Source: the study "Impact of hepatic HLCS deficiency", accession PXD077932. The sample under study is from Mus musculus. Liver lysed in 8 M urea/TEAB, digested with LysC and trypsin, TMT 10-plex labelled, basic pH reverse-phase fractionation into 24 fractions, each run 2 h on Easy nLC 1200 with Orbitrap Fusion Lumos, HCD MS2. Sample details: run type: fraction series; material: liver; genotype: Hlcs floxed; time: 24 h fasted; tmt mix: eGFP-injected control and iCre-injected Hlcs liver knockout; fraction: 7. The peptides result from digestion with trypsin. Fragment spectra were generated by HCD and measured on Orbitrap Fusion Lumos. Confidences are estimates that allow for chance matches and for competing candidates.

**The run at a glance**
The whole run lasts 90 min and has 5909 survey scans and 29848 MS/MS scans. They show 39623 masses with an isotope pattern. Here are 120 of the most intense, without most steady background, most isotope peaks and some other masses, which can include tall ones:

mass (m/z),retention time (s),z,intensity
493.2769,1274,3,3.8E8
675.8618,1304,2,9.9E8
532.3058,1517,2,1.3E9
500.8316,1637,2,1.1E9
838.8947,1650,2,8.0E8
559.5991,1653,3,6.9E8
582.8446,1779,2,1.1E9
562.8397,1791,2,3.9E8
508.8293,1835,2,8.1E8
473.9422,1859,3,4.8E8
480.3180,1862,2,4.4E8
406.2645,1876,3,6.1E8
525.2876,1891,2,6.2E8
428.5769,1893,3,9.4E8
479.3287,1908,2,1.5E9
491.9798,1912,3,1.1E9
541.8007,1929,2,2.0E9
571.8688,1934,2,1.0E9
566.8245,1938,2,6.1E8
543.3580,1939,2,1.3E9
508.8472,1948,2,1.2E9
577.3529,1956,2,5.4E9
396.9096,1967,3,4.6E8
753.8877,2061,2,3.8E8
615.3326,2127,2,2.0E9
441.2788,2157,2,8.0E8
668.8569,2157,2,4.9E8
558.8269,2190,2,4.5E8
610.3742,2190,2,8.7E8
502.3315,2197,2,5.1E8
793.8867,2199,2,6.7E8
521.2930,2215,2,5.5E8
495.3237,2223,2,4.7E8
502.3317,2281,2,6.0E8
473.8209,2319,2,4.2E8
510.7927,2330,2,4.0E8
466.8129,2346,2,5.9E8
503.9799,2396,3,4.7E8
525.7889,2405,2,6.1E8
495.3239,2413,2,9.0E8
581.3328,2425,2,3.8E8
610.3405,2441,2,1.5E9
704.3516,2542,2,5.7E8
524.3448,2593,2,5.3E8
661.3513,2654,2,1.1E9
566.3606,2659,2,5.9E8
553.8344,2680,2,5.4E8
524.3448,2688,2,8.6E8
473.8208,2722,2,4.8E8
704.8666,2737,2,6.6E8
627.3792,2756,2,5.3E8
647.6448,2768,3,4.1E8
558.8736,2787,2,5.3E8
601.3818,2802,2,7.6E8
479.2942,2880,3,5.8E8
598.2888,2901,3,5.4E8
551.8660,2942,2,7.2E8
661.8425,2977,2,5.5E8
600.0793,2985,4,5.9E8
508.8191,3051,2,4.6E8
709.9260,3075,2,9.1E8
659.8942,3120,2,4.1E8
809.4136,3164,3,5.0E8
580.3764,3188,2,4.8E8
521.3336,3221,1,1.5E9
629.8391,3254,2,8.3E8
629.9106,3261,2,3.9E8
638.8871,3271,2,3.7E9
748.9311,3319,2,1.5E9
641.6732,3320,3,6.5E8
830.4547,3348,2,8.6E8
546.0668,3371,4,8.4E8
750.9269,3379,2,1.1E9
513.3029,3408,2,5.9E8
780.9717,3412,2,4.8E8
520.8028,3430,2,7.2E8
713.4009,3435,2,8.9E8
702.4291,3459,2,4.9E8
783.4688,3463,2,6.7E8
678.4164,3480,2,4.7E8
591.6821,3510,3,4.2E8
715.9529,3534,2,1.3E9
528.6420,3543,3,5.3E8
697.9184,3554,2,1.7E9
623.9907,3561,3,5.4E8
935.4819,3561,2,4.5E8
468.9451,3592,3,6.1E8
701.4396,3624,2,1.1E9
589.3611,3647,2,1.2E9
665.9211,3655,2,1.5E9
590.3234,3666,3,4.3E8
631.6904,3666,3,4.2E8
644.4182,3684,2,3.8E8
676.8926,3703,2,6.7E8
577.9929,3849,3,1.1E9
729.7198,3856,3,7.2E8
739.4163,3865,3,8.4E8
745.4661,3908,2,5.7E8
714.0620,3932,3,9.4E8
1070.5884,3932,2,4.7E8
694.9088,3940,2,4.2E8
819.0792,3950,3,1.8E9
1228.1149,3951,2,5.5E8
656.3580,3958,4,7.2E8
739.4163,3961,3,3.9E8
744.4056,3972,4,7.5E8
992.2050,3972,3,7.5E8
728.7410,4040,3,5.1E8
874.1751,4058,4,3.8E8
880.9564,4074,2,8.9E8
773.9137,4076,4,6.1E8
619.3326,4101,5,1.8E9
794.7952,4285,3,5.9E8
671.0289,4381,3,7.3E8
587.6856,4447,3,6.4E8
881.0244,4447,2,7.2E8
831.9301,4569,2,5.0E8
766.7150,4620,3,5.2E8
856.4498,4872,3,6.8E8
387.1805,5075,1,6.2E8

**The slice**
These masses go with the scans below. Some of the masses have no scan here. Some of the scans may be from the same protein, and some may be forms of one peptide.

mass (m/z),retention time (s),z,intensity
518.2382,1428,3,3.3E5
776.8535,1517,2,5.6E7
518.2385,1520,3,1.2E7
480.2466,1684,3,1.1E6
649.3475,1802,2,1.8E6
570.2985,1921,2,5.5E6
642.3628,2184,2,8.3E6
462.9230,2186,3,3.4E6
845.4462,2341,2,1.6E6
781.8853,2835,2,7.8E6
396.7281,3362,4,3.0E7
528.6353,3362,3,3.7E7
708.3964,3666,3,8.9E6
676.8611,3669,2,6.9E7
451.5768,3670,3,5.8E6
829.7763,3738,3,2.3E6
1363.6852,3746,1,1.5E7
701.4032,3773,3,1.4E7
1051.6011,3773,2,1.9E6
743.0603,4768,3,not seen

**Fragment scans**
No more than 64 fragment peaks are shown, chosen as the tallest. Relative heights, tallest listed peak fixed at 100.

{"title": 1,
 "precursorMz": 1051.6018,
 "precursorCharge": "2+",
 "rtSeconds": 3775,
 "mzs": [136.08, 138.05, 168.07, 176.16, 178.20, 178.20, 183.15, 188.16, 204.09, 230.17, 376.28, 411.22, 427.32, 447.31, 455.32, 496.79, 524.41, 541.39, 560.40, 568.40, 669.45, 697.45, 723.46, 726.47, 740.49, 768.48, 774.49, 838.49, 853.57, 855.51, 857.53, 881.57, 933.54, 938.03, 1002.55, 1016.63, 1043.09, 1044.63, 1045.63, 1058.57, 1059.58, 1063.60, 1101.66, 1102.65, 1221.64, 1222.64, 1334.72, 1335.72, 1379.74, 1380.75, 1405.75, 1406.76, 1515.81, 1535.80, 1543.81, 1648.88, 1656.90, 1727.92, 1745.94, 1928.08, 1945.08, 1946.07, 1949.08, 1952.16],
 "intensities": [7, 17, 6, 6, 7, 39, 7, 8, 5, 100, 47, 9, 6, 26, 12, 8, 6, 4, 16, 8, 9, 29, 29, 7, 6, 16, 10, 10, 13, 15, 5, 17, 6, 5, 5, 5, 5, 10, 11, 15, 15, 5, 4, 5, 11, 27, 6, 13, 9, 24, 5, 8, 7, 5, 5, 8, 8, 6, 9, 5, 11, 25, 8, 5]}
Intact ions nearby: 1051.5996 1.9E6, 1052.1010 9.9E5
Fragment assignments:
* 376.28 = y1 +K(tmt)
* 447.31 = y2 +A
* 560.40 = y3 +L
* 723.46 = y4 +Y
* 838.49 = y5 +D
* 1058.57 = y7 +GY
* 1221.64 = y8 +Y
* 1334.72 = y9 +L
* 1405.75 = y10 +A
* 455.32 = b2 +K(tmt)P
* 568.40 = b3 +L
* 697.45 = b4 +E
* 768.48 = b5 +A
* 881.57 = b6 +L
* 1044.63 = b7 +Y
* 1101.66 = b8 +G
* 1379.74 = b10 +YD
* 1727.92 = y13-NH3
* 427.32 = a2
* 669.45 = a4
* 740.49 = a5
* 853.57 = a6
* 1016.63 = a7
* 1043.09 = prec-NH3²⁺
* 411.22 = internal PLEA
* 136.08 = imm. Y
* 230.17 = tag ion
* 1045.63 = b7 M+1
* 1059.58 = y7 M+1
* 1102.65 = b8 M+1
* 1406.76 = y10 M+1
Match: K(tmt)PLEALYGYDYLAK(tmt) [0.98]

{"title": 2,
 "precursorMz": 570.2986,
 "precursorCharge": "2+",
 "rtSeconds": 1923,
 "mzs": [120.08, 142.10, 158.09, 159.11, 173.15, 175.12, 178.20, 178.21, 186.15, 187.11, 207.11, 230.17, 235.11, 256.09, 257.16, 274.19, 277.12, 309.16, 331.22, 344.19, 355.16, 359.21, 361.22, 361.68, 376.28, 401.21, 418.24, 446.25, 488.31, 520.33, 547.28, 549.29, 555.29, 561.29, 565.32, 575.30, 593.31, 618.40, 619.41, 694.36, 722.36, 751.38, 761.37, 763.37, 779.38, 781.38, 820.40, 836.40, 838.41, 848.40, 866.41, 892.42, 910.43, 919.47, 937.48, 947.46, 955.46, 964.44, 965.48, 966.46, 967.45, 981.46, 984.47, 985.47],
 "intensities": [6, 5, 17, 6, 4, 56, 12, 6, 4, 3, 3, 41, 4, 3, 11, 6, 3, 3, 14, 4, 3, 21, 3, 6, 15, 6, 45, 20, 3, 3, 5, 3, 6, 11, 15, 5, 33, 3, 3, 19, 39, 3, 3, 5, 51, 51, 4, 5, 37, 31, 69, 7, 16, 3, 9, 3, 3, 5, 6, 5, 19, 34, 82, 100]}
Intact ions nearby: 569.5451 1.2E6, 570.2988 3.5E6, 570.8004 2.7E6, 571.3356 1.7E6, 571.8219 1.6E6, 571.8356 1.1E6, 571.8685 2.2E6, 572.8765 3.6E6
Fragment assignments:
* 175.12 = y1 +R
* 274.19 = y2 +V
* 361.22 = y3 +S
* 418.24 = y4 +G
* 547.28 = y5 +E
* 694.36 = y6 +F
* 781.38 = y7 +S
* 359.21 = b1 +(tmt)-E
* 446.25 = b2 +S
* 593.31 = b3 +F
* 722.36 = b4 +E
* 779.38 = b5 +G
* 866.41 = b6 +S
* 965.48 = b7 +V
* 158.09 = y1-NH3
* 257.16 = y2-NH3
* 344.19 = y3-NH3
* 401.21 = y4-NH3
* 763.37 = y7-H2O
* 575.30 = b3-H2O
* 761.37 = b5-H2O
* 848.40 = b6-H2O
* 947.46 = b7-H2O
* 331.22 = a1
* 565.32 = a3
* 751.38 = a5
* 838.41 = a6
* 937.48 = a7
* 561.29 = prec-H2O²⁺
* 159.11 = internal SV-CO
* 187.11 = internal SV
* 207.11 = internal SF-CO
* 235.11 = internal SF
* 277.12 = internal FE
* 120.08 = imm. F
* 230.17 = tag ion
Match: (tmt)-ESFEGSVR [0.99]

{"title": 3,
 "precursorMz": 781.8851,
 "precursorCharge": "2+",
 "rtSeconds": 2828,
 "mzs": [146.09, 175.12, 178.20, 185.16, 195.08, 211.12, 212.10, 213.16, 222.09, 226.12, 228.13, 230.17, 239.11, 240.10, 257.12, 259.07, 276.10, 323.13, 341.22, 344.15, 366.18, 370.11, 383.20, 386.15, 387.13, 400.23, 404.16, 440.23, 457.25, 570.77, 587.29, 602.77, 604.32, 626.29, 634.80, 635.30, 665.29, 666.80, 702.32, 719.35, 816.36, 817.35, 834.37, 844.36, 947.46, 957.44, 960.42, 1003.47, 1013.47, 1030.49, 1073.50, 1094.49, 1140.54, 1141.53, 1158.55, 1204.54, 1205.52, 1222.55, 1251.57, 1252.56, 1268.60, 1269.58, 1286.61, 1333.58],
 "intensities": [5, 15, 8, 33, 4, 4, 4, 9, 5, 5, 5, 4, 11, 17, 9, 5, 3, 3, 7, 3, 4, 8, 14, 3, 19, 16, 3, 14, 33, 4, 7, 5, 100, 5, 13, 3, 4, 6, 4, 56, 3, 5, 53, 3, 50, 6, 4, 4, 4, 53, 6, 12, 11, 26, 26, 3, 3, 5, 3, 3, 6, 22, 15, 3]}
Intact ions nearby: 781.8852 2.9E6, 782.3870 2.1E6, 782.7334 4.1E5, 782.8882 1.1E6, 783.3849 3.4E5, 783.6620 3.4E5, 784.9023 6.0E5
Fragment assignments:
* 175.12 = y1 +R
* 400.23 = y3 +PQ
* 457.25 = y4 +G
* 604.32 = y5 +F
* 719.35 = y6 +D
* 834.37 = y7 +D
* 947.46 = y8 +L
* 1094.49 = y9 +M(ox)
* 1222.55 = y10 +Q
* 213.16 = b2 +LV
* 341.22 = b3 +Q
* 383.20 = y3-NH3
* 440.23 = y4-NH3
* 587.29 = y5-NH3
* 702.32 = y6-NH3
* 816.36 = y7-H2O
* 817.35 = y7-NH3
* 1030.49 = y9-CH4SO
* 1158.55 = y10-CH4SO
* 1204.54 = y10-H2O
* 1205.52 = y10-NH3
* 602.77 = y10-H2O²⁺
* 1286.61 = y11-CH4SO
* 1333.58 = y11-NH3
* 666.80 = y11-H2O²⁺
* 185.16 = a2
* 226.12 = internal PQ
* 228.13 = internal VQ
* 257.12 = internal QQ
* 276.10 = internal QM(ox)
* 344.15 = internal LDD
* 404.16 = internal QQM(ox)
Match: LVQQM(ox)LDDFGPQR [0.99]

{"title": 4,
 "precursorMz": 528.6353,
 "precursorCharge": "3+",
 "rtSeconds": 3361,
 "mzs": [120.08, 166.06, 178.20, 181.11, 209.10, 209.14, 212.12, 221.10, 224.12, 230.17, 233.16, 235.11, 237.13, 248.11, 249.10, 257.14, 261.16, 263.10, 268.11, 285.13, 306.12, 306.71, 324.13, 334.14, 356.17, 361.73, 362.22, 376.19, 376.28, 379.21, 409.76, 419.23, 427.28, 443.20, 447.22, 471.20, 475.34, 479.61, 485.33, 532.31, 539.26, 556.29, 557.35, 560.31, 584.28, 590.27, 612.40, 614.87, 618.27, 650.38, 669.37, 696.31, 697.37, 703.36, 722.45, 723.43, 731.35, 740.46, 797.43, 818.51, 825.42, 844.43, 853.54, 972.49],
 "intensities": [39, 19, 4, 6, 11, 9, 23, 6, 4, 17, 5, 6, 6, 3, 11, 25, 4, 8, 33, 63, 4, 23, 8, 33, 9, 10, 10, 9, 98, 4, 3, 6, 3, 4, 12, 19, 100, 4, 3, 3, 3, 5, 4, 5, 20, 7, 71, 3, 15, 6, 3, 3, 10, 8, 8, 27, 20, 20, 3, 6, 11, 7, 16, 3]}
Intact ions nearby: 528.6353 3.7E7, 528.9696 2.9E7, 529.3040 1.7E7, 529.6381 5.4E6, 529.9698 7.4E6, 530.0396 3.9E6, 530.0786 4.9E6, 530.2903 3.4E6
Fragment assignments:
* 376.28 = y1 +K(tmt)
* 475.34 = y2 +V
* 612.40 = y3 +H
* 306.71 = y3²⁺
* 740.46 = y4 +Q
* 853.54 = y5 +L
* 427.28 = y5²⁺
* 557.35 = y7²⁺ +FL
* 614.87 = y8²⁺ +D
* 650.38 = y9²⁺ +A
* 479.61 = y10³⁺ +H
* 285.13 = b2 +FH
* 356.17 = b3 +A
* 471.20 = b4 +D
* 618.27 = b5 +F
* 731.35 = b6 +L
* 844.43 = b7 +L
* 972.49 = b8 +Q
* 722.45 = y4-H2O
* 723.43 = y4-NH3
* 362.22 = y4-NH3²⁺
* 257.14 = a2
* 443.20 = a4
* 590.27 = a5
* 703.36 = a6
* 181.11 = internal HA-CO
* 209.10 = internal HA
* 209.14 = internal HV-CO
* 233.16 = internal FL-CO
* 235.11 = internal DF-CO
* 237.13 = internal HV
* 261.16 = internal FL
* 263.10 = internal DF
* 324.13 = internal HAD
* 334.14 = internal ADF
* 376.19 = internal DFL
* 379.21 = internal LQH
* 447.22 = internal ADFL
* 120.08 = imm. F
* 230.17 = tag ion
Match: FHADFLLQHVK(tmt) [0.99]

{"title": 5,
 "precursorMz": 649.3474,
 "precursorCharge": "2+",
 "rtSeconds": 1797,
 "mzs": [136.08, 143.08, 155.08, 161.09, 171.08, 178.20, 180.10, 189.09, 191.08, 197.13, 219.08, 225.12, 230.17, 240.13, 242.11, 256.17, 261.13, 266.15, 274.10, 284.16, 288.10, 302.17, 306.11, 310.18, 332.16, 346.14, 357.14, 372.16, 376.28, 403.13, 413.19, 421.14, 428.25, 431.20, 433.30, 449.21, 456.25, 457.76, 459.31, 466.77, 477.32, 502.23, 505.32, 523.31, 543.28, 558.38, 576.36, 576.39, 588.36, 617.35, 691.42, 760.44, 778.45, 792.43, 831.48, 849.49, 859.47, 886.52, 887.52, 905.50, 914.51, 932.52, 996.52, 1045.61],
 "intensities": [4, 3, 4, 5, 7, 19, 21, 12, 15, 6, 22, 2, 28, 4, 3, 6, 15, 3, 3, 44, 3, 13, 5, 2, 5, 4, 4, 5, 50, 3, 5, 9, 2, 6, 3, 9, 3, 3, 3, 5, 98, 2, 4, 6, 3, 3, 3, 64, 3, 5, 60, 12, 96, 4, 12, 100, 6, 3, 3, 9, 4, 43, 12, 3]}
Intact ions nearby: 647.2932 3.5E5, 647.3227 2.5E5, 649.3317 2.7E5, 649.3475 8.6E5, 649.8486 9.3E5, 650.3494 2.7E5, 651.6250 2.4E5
Fragment assignments:
* 376.28 = y1 +K(tmt)
* 477.32 = y2 +T
* 576.39 = y3 +V
* 691.42 = y4 +D
* 778.45 = y5 +S
* 849.49 = y6 +A
* 996.52 = y7 +M(ox)
* 189.09 = b2 +ST
* 302.17 = b3 +I
* 449.21 = b4 +M(ox)
* 459.31 = y2-H2O
* 558.38 = y3-H2O
* 760.44 = y5-H2O
* 831.48 = y6-H2O
* 932.52 = y7-CH4SO
* 1045.61 = y8-CH4SO
* 171.08 = b2-H2O
* 284.16 = b3-H2O
* 431.20 = b4-H2O
* 456.25 = b5-CH4SO
* 502.23 = b5-H2O
* 543.28 = b6-CH4SO
* 161.09 = a2
* 617.35 = prec-CH4SO²⁺
* 191.08 = internal M(ox)A-CO
* 219.08 = internal M(ox)A
* 261.13 = internal IM(ox)
* 274.10 = internal ASD
* 288.10 = internal M(ox)AS-H2O
* 306.11 = internal M(ox)AS
* 332.16 = internal IM(ox)A
* 421.14 = internal M(ox)ASD
* 230.17 = tag ion
Match: STIM(ox)ASDVTK(tmt) [0.99]

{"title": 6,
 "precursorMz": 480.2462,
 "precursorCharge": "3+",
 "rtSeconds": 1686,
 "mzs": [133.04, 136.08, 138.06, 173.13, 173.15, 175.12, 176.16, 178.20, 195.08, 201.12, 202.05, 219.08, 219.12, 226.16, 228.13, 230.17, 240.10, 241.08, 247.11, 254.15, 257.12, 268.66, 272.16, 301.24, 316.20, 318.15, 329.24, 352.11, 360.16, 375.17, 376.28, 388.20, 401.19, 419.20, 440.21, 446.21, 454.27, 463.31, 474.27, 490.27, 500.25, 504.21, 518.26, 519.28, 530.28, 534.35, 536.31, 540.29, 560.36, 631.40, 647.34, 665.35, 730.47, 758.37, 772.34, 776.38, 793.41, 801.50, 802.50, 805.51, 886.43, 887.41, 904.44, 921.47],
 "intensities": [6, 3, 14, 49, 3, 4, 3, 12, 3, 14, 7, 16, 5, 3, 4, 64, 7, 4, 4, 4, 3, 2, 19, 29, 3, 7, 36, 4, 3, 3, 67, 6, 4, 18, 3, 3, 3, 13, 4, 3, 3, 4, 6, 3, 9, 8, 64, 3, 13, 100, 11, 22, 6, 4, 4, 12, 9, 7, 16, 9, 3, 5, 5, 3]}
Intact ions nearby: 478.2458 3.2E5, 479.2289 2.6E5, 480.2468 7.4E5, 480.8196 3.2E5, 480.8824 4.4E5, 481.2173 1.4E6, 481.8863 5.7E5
Fragment assignments:
* 376.28 = y1 +K(tmt)
* 536.31 = y2 +C(cam)
* 268.66 = y2²⁺
* 665.35 = y3 +E
* 793.41 = y4 +Q
* 921.47 = y5 +Q
* 201.12 = b2 +SL
* 272.16 = b3 +A
* 419.20 = b4 +M(ox)
* 518.26 = b5 +V
* 519.28 = y2-NH3
* 647.34 = y3-H2O
* 776.38 = y4-NH3
* 388.20 = y4-H2O²⁺
* 904.44 = y5-NH3
* 254.15 = b3-H2O
* 401.19 = b4-H2O
* 454.27 = b5-CH4SO
* 500.25 = b5-H2O
* 173.13 = a2
* 490.27 = a5
* 219.08 = internal AM(ox)
* 219.12 = internal M(ox)V-CO
* 228.13 = internal VQ
* 247.11 = internal M(ox)V
* 257.12 = internal QQ
* 318.15 = internal AM(ox)V
* 375.17 = internal M(ox)VQ
* 446.21 = internal AM(ox)VQ
* 133.04 = imm. C(cam)
* 230.17 = tag ion
Match: SLAM(ox)VQQEC(cam)K(tmt) [0.99]

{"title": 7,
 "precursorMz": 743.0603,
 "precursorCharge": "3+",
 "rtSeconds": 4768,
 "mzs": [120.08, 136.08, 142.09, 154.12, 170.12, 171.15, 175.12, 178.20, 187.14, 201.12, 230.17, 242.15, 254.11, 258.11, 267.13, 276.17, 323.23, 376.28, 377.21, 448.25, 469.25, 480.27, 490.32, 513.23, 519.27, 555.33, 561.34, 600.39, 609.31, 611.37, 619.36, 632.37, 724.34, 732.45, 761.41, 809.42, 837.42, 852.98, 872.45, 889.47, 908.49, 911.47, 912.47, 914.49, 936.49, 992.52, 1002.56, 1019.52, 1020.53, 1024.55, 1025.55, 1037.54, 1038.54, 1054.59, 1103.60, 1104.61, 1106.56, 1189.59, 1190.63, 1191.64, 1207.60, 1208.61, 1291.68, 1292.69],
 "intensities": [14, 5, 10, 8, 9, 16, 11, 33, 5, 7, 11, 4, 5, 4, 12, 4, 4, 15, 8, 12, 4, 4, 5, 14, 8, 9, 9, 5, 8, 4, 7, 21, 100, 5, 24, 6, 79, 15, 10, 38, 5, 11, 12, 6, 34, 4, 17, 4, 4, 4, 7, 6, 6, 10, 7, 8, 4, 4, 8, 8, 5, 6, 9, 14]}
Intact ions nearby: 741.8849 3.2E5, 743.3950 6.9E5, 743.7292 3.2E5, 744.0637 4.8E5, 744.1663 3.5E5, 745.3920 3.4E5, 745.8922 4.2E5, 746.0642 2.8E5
Fragment assignments:
* 175.12 = y1 +R
* 276.17 = y2 +T
* 377.21 = y3 +T
* 448.25 = y4 +A
* 561.34 = y5 +L
* 632.37 = y6 +A
* 761.41 = y7 +E
* 889.47 = y8 +Q
* 1002.56 = y9 +L
* 1103.60 = y10 +T
* 1190.63 = y11 +S
* 1291.68 = y12 +T
* 480.27 = b2 +(tmt)-SY
* 609.31 = b3 +E
* 724.34 = b4 +D
* 837.42 = b5 +L
* 936.49 = b6 +V
* 1037.54 = b7 +T
* 872.45 = y8-NH3
* 1019.52 = b7-H2O
* 1106.56 = b8-H2O
* 1207.60 = b9-H2O
* 809.42 = a5
* 908.49 = a6
* 201.12 = internal VT
* 242.15 = internal LQ
* 258.11 = internal QE
* 136.08 = imm. Y
* 230.17 = tag ion
* 1020.53 = b7-H2O M+1
* 1038.54 = b7 M+1
* 1104.61 = y10 M+1
* 1191.64 = y11 M+1
* 1208.61 = b9-H2O M+1
Match: (tmt)-SYEDLVTSTLQEALATTR [0.99]

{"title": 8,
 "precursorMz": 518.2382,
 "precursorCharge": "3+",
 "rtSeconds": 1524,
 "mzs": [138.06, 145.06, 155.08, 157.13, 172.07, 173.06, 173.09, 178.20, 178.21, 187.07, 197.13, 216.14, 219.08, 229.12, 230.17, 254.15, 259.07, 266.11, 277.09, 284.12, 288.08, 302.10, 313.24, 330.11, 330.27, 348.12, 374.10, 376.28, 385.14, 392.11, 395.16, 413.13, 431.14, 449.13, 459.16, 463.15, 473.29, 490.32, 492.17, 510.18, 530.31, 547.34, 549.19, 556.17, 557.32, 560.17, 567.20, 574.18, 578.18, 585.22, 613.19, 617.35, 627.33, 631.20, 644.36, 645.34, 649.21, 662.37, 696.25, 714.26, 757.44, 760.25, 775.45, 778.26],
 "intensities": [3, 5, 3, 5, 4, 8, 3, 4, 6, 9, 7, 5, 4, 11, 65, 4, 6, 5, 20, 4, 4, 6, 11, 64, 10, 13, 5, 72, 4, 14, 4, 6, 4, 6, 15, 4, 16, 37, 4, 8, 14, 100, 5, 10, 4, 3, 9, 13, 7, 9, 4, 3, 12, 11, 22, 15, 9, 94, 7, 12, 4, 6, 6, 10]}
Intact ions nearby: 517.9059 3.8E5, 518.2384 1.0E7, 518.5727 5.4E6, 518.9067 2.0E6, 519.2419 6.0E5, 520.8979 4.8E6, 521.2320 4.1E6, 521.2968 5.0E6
Fragment assignments:
* 376.28 = y1 +K(tmt)
* 490.32 = y2 +N
* 547.34 = y3 +G
* 662.37 = y4 +D
* 775.45 = y5 +I
* 348.12 = b3 +EAM(ox)
* 649.21 = b6 +EDG
* 778.26 = b7 +E
* 473.29 = y2-NH3
* 530.31 = y3-NH3
* 644.36 = y4-H2O
* 645.34 = y4-NH3
* 757.44 = y5-H2O
* 284.12 = b3-CH4SO
* 330.11 = b3-H2O
* 459.16 = b4-H2O
* 574.18 = b5-H2O
* 585.22 = b6-CH4SO
* 631.20 = b6-H2O
* 714.26 = b7-CH4SO
* 760.25 = b7-H2O
* 173.09 = a2
* 145.06 = internal DG-CO
* 172.07 = internal GN
* 173.06 = internal DG
* 187.07 = internal GE
* 219.08 = internal AM(ox)
* 229.12 = internal ID
* 259.07 = internal M(ox)E-H2O
* 277.09 = internal M(ox)E
* 302.10 = internal EDG
* 374.10 = internal M(ox)ED-H2O
* 392.11 = internal M(ox)ED
* 431.14 = internal EDGE
* 449.13 = internal M(ox)EDG
* 463.15 = internal AM(ox)ED
* 230.17 = tag ion
Match: EAM(ox)EDGEIDGNK(tmt) [0.90]; else EM(ox)AEDGEIDGNK(tmt) [0.10]
The order of two neighbouring residues is in doubt.

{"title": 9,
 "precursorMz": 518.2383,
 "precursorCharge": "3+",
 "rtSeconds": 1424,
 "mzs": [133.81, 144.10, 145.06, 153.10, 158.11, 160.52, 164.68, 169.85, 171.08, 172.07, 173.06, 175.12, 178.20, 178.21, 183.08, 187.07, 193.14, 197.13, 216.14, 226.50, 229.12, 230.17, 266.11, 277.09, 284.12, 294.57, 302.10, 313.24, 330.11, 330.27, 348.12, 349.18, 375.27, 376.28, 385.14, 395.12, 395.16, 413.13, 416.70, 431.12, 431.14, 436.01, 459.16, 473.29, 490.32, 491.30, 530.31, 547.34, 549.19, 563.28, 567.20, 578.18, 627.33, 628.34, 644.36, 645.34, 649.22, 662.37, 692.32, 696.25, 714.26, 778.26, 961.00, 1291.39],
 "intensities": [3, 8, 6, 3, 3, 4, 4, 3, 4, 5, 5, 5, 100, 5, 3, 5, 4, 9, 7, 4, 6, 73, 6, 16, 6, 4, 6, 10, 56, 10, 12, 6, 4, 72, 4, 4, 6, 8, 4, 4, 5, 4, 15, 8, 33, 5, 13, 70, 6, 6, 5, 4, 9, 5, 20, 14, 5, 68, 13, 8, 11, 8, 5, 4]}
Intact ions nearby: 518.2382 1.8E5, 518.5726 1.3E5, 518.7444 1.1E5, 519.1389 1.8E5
The same precursor as scan 8, but 2 min earlier. Recurring here: scan 8's b3, b6, b7, y1, y2, y3 and y4.
Fragment assignments:
* 376.28 = y1 +K(tmt)
* 490.32 = y2 +N
* 547.34 = y3 +G
* 662.37 = y4 +D
* 348.12 = b3 +EAM(ox)
* 649.22 = b6 +EDG
* 778.26 = b7 +E
* 473.29 = y2-NH3
* 530.31 = y3-NH3
* 644.36 = y4-H2O
* 645.34 = y4-NH3
* 183.08 = b2-H2O
* 284.12 = b3-CH4SO
* 330.11 = b3-H2O
* 459.16 = b4-H2O
* 714.26 = b7-CH4SO
* 145.06 = internal DG-CO
* 172.07 = internal GN
* 173.06 = internal DG
* 187.07 = internal GE
* 229.12 = internal ID
* 277.09 = internal M(ox)E
* 302.10 = internal EDG
* 431.14 = internal EDGE
* 230.17 = tag ion
Match: EAM(ox)EDGEIDGNK(tmt) [0.99]

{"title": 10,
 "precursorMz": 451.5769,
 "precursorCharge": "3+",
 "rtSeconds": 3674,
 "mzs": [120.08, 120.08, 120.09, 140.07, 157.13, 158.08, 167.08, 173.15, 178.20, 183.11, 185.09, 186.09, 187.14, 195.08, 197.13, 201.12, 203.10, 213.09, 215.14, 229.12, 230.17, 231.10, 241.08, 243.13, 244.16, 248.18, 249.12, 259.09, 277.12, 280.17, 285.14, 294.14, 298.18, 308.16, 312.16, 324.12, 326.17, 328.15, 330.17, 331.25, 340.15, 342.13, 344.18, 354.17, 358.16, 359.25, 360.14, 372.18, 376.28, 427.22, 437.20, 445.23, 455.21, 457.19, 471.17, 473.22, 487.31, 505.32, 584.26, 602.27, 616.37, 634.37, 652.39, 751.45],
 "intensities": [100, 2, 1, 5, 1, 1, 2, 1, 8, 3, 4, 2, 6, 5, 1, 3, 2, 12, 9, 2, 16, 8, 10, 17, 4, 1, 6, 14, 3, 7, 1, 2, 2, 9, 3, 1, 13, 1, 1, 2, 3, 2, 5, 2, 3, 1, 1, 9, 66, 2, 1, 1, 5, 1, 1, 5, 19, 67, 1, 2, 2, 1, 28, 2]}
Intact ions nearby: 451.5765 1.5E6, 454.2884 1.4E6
Fragment assignments:
* 376.28 = y1 +K(tmt)
* 505.32 = y2 +E
* 652.39 = y3 +F
* 751.45 = y4 +V
* 231.10 = b2 +ET
* 344.18 = b3 +L
* 473.22 = b4 +E
* 602.27 = b5 +E
* 359.25 = y1-NH3
* 487.31 = y2-H2O
* 244.16 = y2-H2O²⁺
* 634.37 = y3-H2O
* 213.09 = b2-H2O
* 326.17 = b3-H2O
* 455.21 = b4-H2O
* 584.26 = b5-H2O
* 203.10 = a2
* 445.23 = a4
* 187.14 = internal TL-CO
* 197.13 = internal TL-H2O
* 201.12 = internal EV-CO
* 215.14 = internal TL
* 229.12 = internal EV
* 241.08 = internal EE-H2O
* 243.13 = internal LE
* 249.12 = internal FE-CO
* 259.09 = internal EE
* 277.12 = internal FE
* 340.15 = internal EEV-H2O
* 354.17 = internal LEE-H2O
* 358.16 = internal EEV
* 372.18 = internal LEE
* 120.08 = imm. F
* 230.17 = tag ion
Match: ETLEEVFEK(tmt) [0.99]

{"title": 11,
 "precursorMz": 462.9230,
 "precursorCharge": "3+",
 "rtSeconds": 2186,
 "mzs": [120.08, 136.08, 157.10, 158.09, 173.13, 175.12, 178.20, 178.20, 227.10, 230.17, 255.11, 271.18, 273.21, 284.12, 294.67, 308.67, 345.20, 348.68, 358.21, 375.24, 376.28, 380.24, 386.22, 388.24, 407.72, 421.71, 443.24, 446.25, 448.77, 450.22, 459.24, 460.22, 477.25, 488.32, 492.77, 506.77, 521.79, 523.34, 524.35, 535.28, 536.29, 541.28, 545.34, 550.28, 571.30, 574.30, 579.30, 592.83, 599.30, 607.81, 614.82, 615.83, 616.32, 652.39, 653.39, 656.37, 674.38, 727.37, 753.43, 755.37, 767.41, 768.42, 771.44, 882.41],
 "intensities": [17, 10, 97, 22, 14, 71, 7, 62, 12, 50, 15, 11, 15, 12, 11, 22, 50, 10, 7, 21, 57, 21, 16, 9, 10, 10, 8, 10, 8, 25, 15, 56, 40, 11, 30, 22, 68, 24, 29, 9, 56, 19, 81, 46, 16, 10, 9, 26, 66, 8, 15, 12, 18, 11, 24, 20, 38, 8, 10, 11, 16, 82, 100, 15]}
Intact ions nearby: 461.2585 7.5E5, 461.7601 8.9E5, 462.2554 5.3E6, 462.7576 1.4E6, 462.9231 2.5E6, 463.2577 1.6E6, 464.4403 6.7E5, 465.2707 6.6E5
Fragment assignments:
* 175.12 = y1 +R
* 375.24 = y3 +SL
* 488.32 = y4 +L
* 545.34 = y5 +G
* 674.38 = y6 +E
* 771.44 = y7 +P
* 386.22 = y7²⁺
* 521.79 = y9²⁺ +DR
* 345.20 = b1 +(tmt)-D
* 460.22 = b2 +D
* 616.32 = b3 +R
* 308.67 = b3²⁺
* 421.71 = b5²⁺ +PE
* 450.22 = b6²⁺ +G
* 506.77 = b7²⁺ +L
* 550.28 = b8²⁺ +S
* 158.09 = y1-NH3
* 271.18 = y2-NH3
* 358.21 = y3-NH3
* 656.37 = y6-H2O
* 753.43 = y7-H2O
* 599.30 = b3-NH3
* 348.68 = b4-NH3²⁺
* 882.41 = b6-NH3
* 541.28 = b8-H2O²⁺
* 227.10 = internal PE
* 284.12 = internal PEG
* 230.17 = tag ion
Match: (tmt)-DDRPEGLSLR [0.99]

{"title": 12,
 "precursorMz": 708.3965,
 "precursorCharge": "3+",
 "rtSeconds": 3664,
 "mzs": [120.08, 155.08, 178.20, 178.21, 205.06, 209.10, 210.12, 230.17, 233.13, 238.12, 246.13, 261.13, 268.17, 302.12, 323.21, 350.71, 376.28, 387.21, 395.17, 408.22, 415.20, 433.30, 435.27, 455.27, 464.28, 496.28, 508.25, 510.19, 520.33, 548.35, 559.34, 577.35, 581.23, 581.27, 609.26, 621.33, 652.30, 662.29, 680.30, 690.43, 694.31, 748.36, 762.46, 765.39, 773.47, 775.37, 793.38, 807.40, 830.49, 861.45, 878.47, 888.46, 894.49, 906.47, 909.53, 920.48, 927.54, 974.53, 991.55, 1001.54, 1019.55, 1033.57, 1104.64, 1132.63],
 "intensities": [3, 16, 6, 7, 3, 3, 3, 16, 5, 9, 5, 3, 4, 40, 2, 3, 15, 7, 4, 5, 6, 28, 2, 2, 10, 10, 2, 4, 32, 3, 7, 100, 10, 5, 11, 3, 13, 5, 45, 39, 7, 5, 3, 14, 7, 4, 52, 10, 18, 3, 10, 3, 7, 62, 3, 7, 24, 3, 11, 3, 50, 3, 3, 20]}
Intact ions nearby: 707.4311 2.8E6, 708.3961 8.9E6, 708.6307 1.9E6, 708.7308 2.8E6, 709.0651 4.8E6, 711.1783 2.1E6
Fragment assignments:
* 376.28 = y1 +K(tmt)
* 433.30 = y2 +G
* 520.33 = y3 +S
* 577.35 = y4 +G
* 690.43 = y5 +L
* 894.49 = y7 +GM(ox)
* 991.55 = y8 +P
* 496.28 = y8²⁺
* 1104.64 = y9 +L
* 609.26 = b6
* 680.30 = b7 +A
* 793.38 = b8 +I
* 906.47 = b9 +L
* 1019.55 = b10 +L
* 1132.63 = b11 +L
* 559.34 = y4-H2O
* 773.47 = y6-CH4SO
* 830.49 = y7-CH4SO
* 927.54 = y8-CH4SO
* 464.28 = y8-CH4SO²⁺
* 662.29 = b7-H2O
* 775.37 = b8-H2O
* 888.46 = b9-H2O
* 1001.54 = b10-H2O
* 581.27 = a6
* 652.30 = a7
* 765.39 = a8
* 878.47 = a9
* 155.08 = internal PG
* 205.06 = internal GM(ox)
* 209.10 = internal HA
* 233.13 = internal M(ox)L-CO
* 261.13 = internal M(ox)L
* 268.17 = internal LPG
* 302.12 = internal PGM(ox)
* 395.17 = internal GEHA
* 415.20 = internal LPGM(ox)
* 435.27 = internal HAIL
* 230.17 = tag ion
Match: VGEGEHAILLLPGM(ox)LGSGK(tmt) [0.95]

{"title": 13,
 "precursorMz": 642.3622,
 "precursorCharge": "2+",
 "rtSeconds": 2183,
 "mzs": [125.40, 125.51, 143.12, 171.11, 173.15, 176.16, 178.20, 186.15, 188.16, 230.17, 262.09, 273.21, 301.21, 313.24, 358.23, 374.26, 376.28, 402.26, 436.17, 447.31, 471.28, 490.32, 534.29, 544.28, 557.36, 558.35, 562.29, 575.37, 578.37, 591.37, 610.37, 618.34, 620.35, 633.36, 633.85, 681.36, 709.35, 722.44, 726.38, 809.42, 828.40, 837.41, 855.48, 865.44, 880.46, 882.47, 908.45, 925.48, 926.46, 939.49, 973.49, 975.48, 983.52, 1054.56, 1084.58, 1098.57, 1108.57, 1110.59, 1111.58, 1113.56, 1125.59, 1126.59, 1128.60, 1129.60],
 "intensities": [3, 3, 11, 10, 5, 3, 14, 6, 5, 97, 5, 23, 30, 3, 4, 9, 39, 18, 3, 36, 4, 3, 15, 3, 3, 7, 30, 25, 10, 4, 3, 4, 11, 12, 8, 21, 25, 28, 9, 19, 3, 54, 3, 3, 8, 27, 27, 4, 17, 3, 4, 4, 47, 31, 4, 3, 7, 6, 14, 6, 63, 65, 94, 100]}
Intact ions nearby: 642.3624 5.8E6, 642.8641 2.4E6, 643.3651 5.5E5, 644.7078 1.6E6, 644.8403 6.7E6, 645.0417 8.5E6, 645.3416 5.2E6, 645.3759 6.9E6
Fragment assignments:
* 376.28 = y1 +K(tmt)
* 447.31 = y2 +A
* 575.37 = y3 +Q
* 722.44 = y4 +F
* 882.47 = y5 +C(cam)
* 983.52 = y6 +T
* 301.21 = b1 +(tmt)-A
* 402.26 = b2 +T
* 562.29 = b3 +C(cam)
* 709.35 = b4 +F
* 837.41 = b5 +Q
* 908.45 = b6 +A
* 557.36 = y3-H2O
* 558.35 = y3-NH3
* 865.44 = y5-NH3
* 544.28 = b3-H2O
* 273.21 = a1
* 374.26 = a2
* 534.29 = a3
* 681.36 = a4
* 809.42 = a5
* 880.46 = a6
* 633.36 = prec-H2O²⁺
* 633.85 = prec-NH3²⁺
* 436.17 = internal C(cam)FQ
* 230.17 = tag ion
Match: (tmt)-ATC(cam)FQAK(tmt) [0.99]

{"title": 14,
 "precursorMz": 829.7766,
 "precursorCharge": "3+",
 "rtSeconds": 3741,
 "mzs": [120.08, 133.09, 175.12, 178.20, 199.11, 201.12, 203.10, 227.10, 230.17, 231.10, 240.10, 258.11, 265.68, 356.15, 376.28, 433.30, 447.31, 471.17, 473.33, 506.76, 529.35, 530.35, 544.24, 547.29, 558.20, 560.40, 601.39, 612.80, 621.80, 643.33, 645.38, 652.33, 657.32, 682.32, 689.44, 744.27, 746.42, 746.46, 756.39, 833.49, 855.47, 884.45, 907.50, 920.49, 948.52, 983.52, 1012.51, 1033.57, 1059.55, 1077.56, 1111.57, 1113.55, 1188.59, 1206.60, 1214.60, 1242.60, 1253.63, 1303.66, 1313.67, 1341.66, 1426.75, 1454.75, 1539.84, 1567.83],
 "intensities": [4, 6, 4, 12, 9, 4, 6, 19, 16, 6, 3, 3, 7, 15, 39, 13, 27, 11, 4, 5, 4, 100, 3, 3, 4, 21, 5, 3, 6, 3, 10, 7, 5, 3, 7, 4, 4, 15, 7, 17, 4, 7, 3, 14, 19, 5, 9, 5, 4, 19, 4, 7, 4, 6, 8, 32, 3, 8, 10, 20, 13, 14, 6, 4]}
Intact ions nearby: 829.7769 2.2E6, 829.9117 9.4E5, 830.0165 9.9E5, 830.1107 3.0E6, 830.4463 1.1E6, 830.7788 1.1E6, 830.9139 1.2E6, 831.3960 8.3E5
Fragment assignments:
* 376.28 = y1 +K(tmt)
* 433.30 = y2 +G
* 530.35 = y3 +P
* 265.68 = y3²⁺
* 645.38 = y4 +D
* 746.42 = y5 +T
* 920.49 = y7 +SS
* 1033.57 = y8 +L
* 231.10 = b2 +TE
* 855.47 = b8
* 1113.55 = b10 +EE
* 1242.60 = b11 +E
* 621.80 = b11²⁺
* 1341.66 = b12 +V
* 1454.75 = b13 +L
* 1567.83 = b14 +L
* 612.80 = b11-H2O²⁺
* 203.10 = a2
* 1214.60 = a11
* 1313.67 = a12
* 1426.75 = a13
* 1539.84 = a14
* 201.12 = internal LS
* 240.10 = internal EQ-H2O
* 258.11 = internal EQ
* 544.24 = internal REEE
* 230.17 = tag ion
Match: TEQGAVLREEEVLLSSTDPGK(tmt) [0.99]

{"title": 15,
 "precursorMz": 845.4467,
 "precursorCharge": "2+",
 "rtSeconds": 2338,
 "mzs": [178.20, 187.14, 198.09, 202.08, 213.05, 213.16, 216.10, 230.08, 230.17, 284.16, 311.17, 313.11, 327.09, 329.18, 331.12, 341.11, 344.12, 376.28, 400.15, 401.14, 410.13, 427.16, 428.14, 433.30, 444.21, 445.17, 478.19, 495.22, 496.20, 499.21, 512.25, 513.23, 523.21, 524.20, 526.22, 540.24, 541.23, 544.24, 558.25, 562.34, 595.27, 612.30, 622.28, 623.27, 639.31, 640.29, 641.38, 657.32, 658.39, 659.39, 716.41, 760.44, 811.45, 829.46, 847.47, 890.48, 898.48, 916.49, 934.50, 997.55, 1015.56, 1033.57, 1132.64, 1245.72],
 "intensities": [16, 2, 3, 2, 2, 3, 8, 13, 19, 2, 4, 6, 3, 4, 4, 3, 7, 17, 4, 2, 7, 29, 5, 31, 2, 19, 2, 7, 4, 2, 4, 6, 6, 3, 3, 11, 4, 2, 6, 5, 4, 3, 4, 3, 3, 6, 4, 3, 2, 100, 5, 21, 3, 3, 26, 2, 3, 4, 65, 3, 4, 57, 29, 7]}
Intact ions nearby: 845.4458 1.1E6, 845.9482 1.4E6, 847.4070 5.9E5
Fragment assignments:
* 376.28 = y1 +K(tmt)
* 433.30 = y2 +G
* 562.34 = y3 +E
* 659.39 = y4 +P
* 760.44 = y5 +T
* 847.47 = y6 +S
* 934.50 = y7 +S
* 1033.57 = y8 +V
* 1132.64 = y9 +V
* 1245.72 = y10 +L
* 230.08 = b2 +ND
* 344.12 = b3 +N
* 445.17 = b4 +T
* 558.25 = b5 +L
* 657.32 = b6 +V
* 641.38 = y4-H2O
* 829.46 = y6-H2O
* 916.49 = y7-H2O
* 1015.56 = y8-H2O
* 213.05 = b2-NH3
* 327.09 = b3-NH3
* 427.16 = b4-H2O
* 428.14 = b4-NH3
* 540.24 = b5-H2O
* 541.23 = b5-NH3
* 639.31 = b6-H2O
* 640.29 = b6-NH3
* 202.08 = a2
* 198.09 = internal NT-H2O
* 213.16 = internal LV
* 216.10 = internal NT
* 311.17 = internal NTL-H2O
* 313.11 = internal DNT-H2O
* 329.18 = internal NTL
* 331.12 = internal DNT
* 444.21 = internal DNTL
* 230.17 = tag ion
Match: NDNTLVVSSTPEGK(tmt) [0.99]

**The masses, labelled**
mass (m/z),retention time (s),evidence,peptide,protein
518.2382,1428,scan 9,EAM(ox)EDGEIDGNK(tmt),Ncl
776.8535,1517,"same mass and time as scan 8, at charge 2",EAM(ox)EDGEIDGNK(tmt),Ncl
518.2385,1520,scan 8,EAM(ox)EDGEIDGNK(tmt),Ncl
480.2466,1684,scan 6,SLAM(ox)VQQEC(cam)K(tmt),Afm
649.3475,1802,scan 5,STIM(ox)ASDVTK(tmt),Rnf213
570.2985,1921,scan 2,(tmt)-ESFEGSVR,Ncl
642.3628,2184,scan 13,(tmt)-ATC(cam)FQAK(tmt),Afm
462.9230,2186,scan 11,(tmt)-DDRPEGLSLR,Afm
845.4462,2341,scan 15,NDNTLVVSSTPEGK(tmt),Rnf213
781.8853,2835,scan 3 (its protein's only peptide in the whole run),LVQQM(ox)LDDFGPQR,Urod (rests on one peptide)
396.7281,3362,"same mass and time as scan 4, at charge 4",FHADFLLQHVK(tmt),Bphl
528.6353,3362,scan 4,FHADFLLQHVK(tmt),Bphl
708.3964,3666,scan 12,VGEGEHAILLLPGM(ox)LGSGK(tmt),Bphl
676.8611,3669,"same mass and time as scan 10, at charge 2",ETLEEVFEK(tmt),Ncl
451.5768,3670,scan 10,ETLEEVFEK(tmt),Ncl
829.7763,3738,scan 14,TEQGAVLREEEVLLSSTDPGK(tmt),Rnf213
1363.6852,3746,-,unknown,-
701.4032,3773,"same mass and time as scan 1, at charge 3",K(tmt)PLEALYGYDYLAK(tmt),Bphl
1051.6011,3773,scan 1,K(tmt)PLEALYGYDYLAK(tmt),Bphl
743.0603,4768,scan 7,(tmt)-SYEDLVTSTLQEALATTR,Rnf213

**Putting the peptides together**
- Scans 1, 4 and 12: 3 peptides of Serine hydrolase BPHL (Bphl, Q8R164). These scans cover residues 56-74, 191-204 and 250-260 of its 291 residues.
- Scans 2, 8, 9 and 10: 3 peptides of Nucleolin (Ncl, P09405). These scans cover residues 501-509, 587-594 and 625-636 of its 707 residues.
- Scans 5, 7, 14 and 15: 4 peptides of E3 ubiquitin-protein ligase RNF213 (Rnf213, E9Q555). These scans cover residues 37-71, 865-882 and 3407-3416 of its 5148 residues.
- Scans 6, 11 and 13: 3 peptides of Afamin (Afm, O89020). These scans cover residues 199-205, 320-329 and 408-417 of its 608 residues.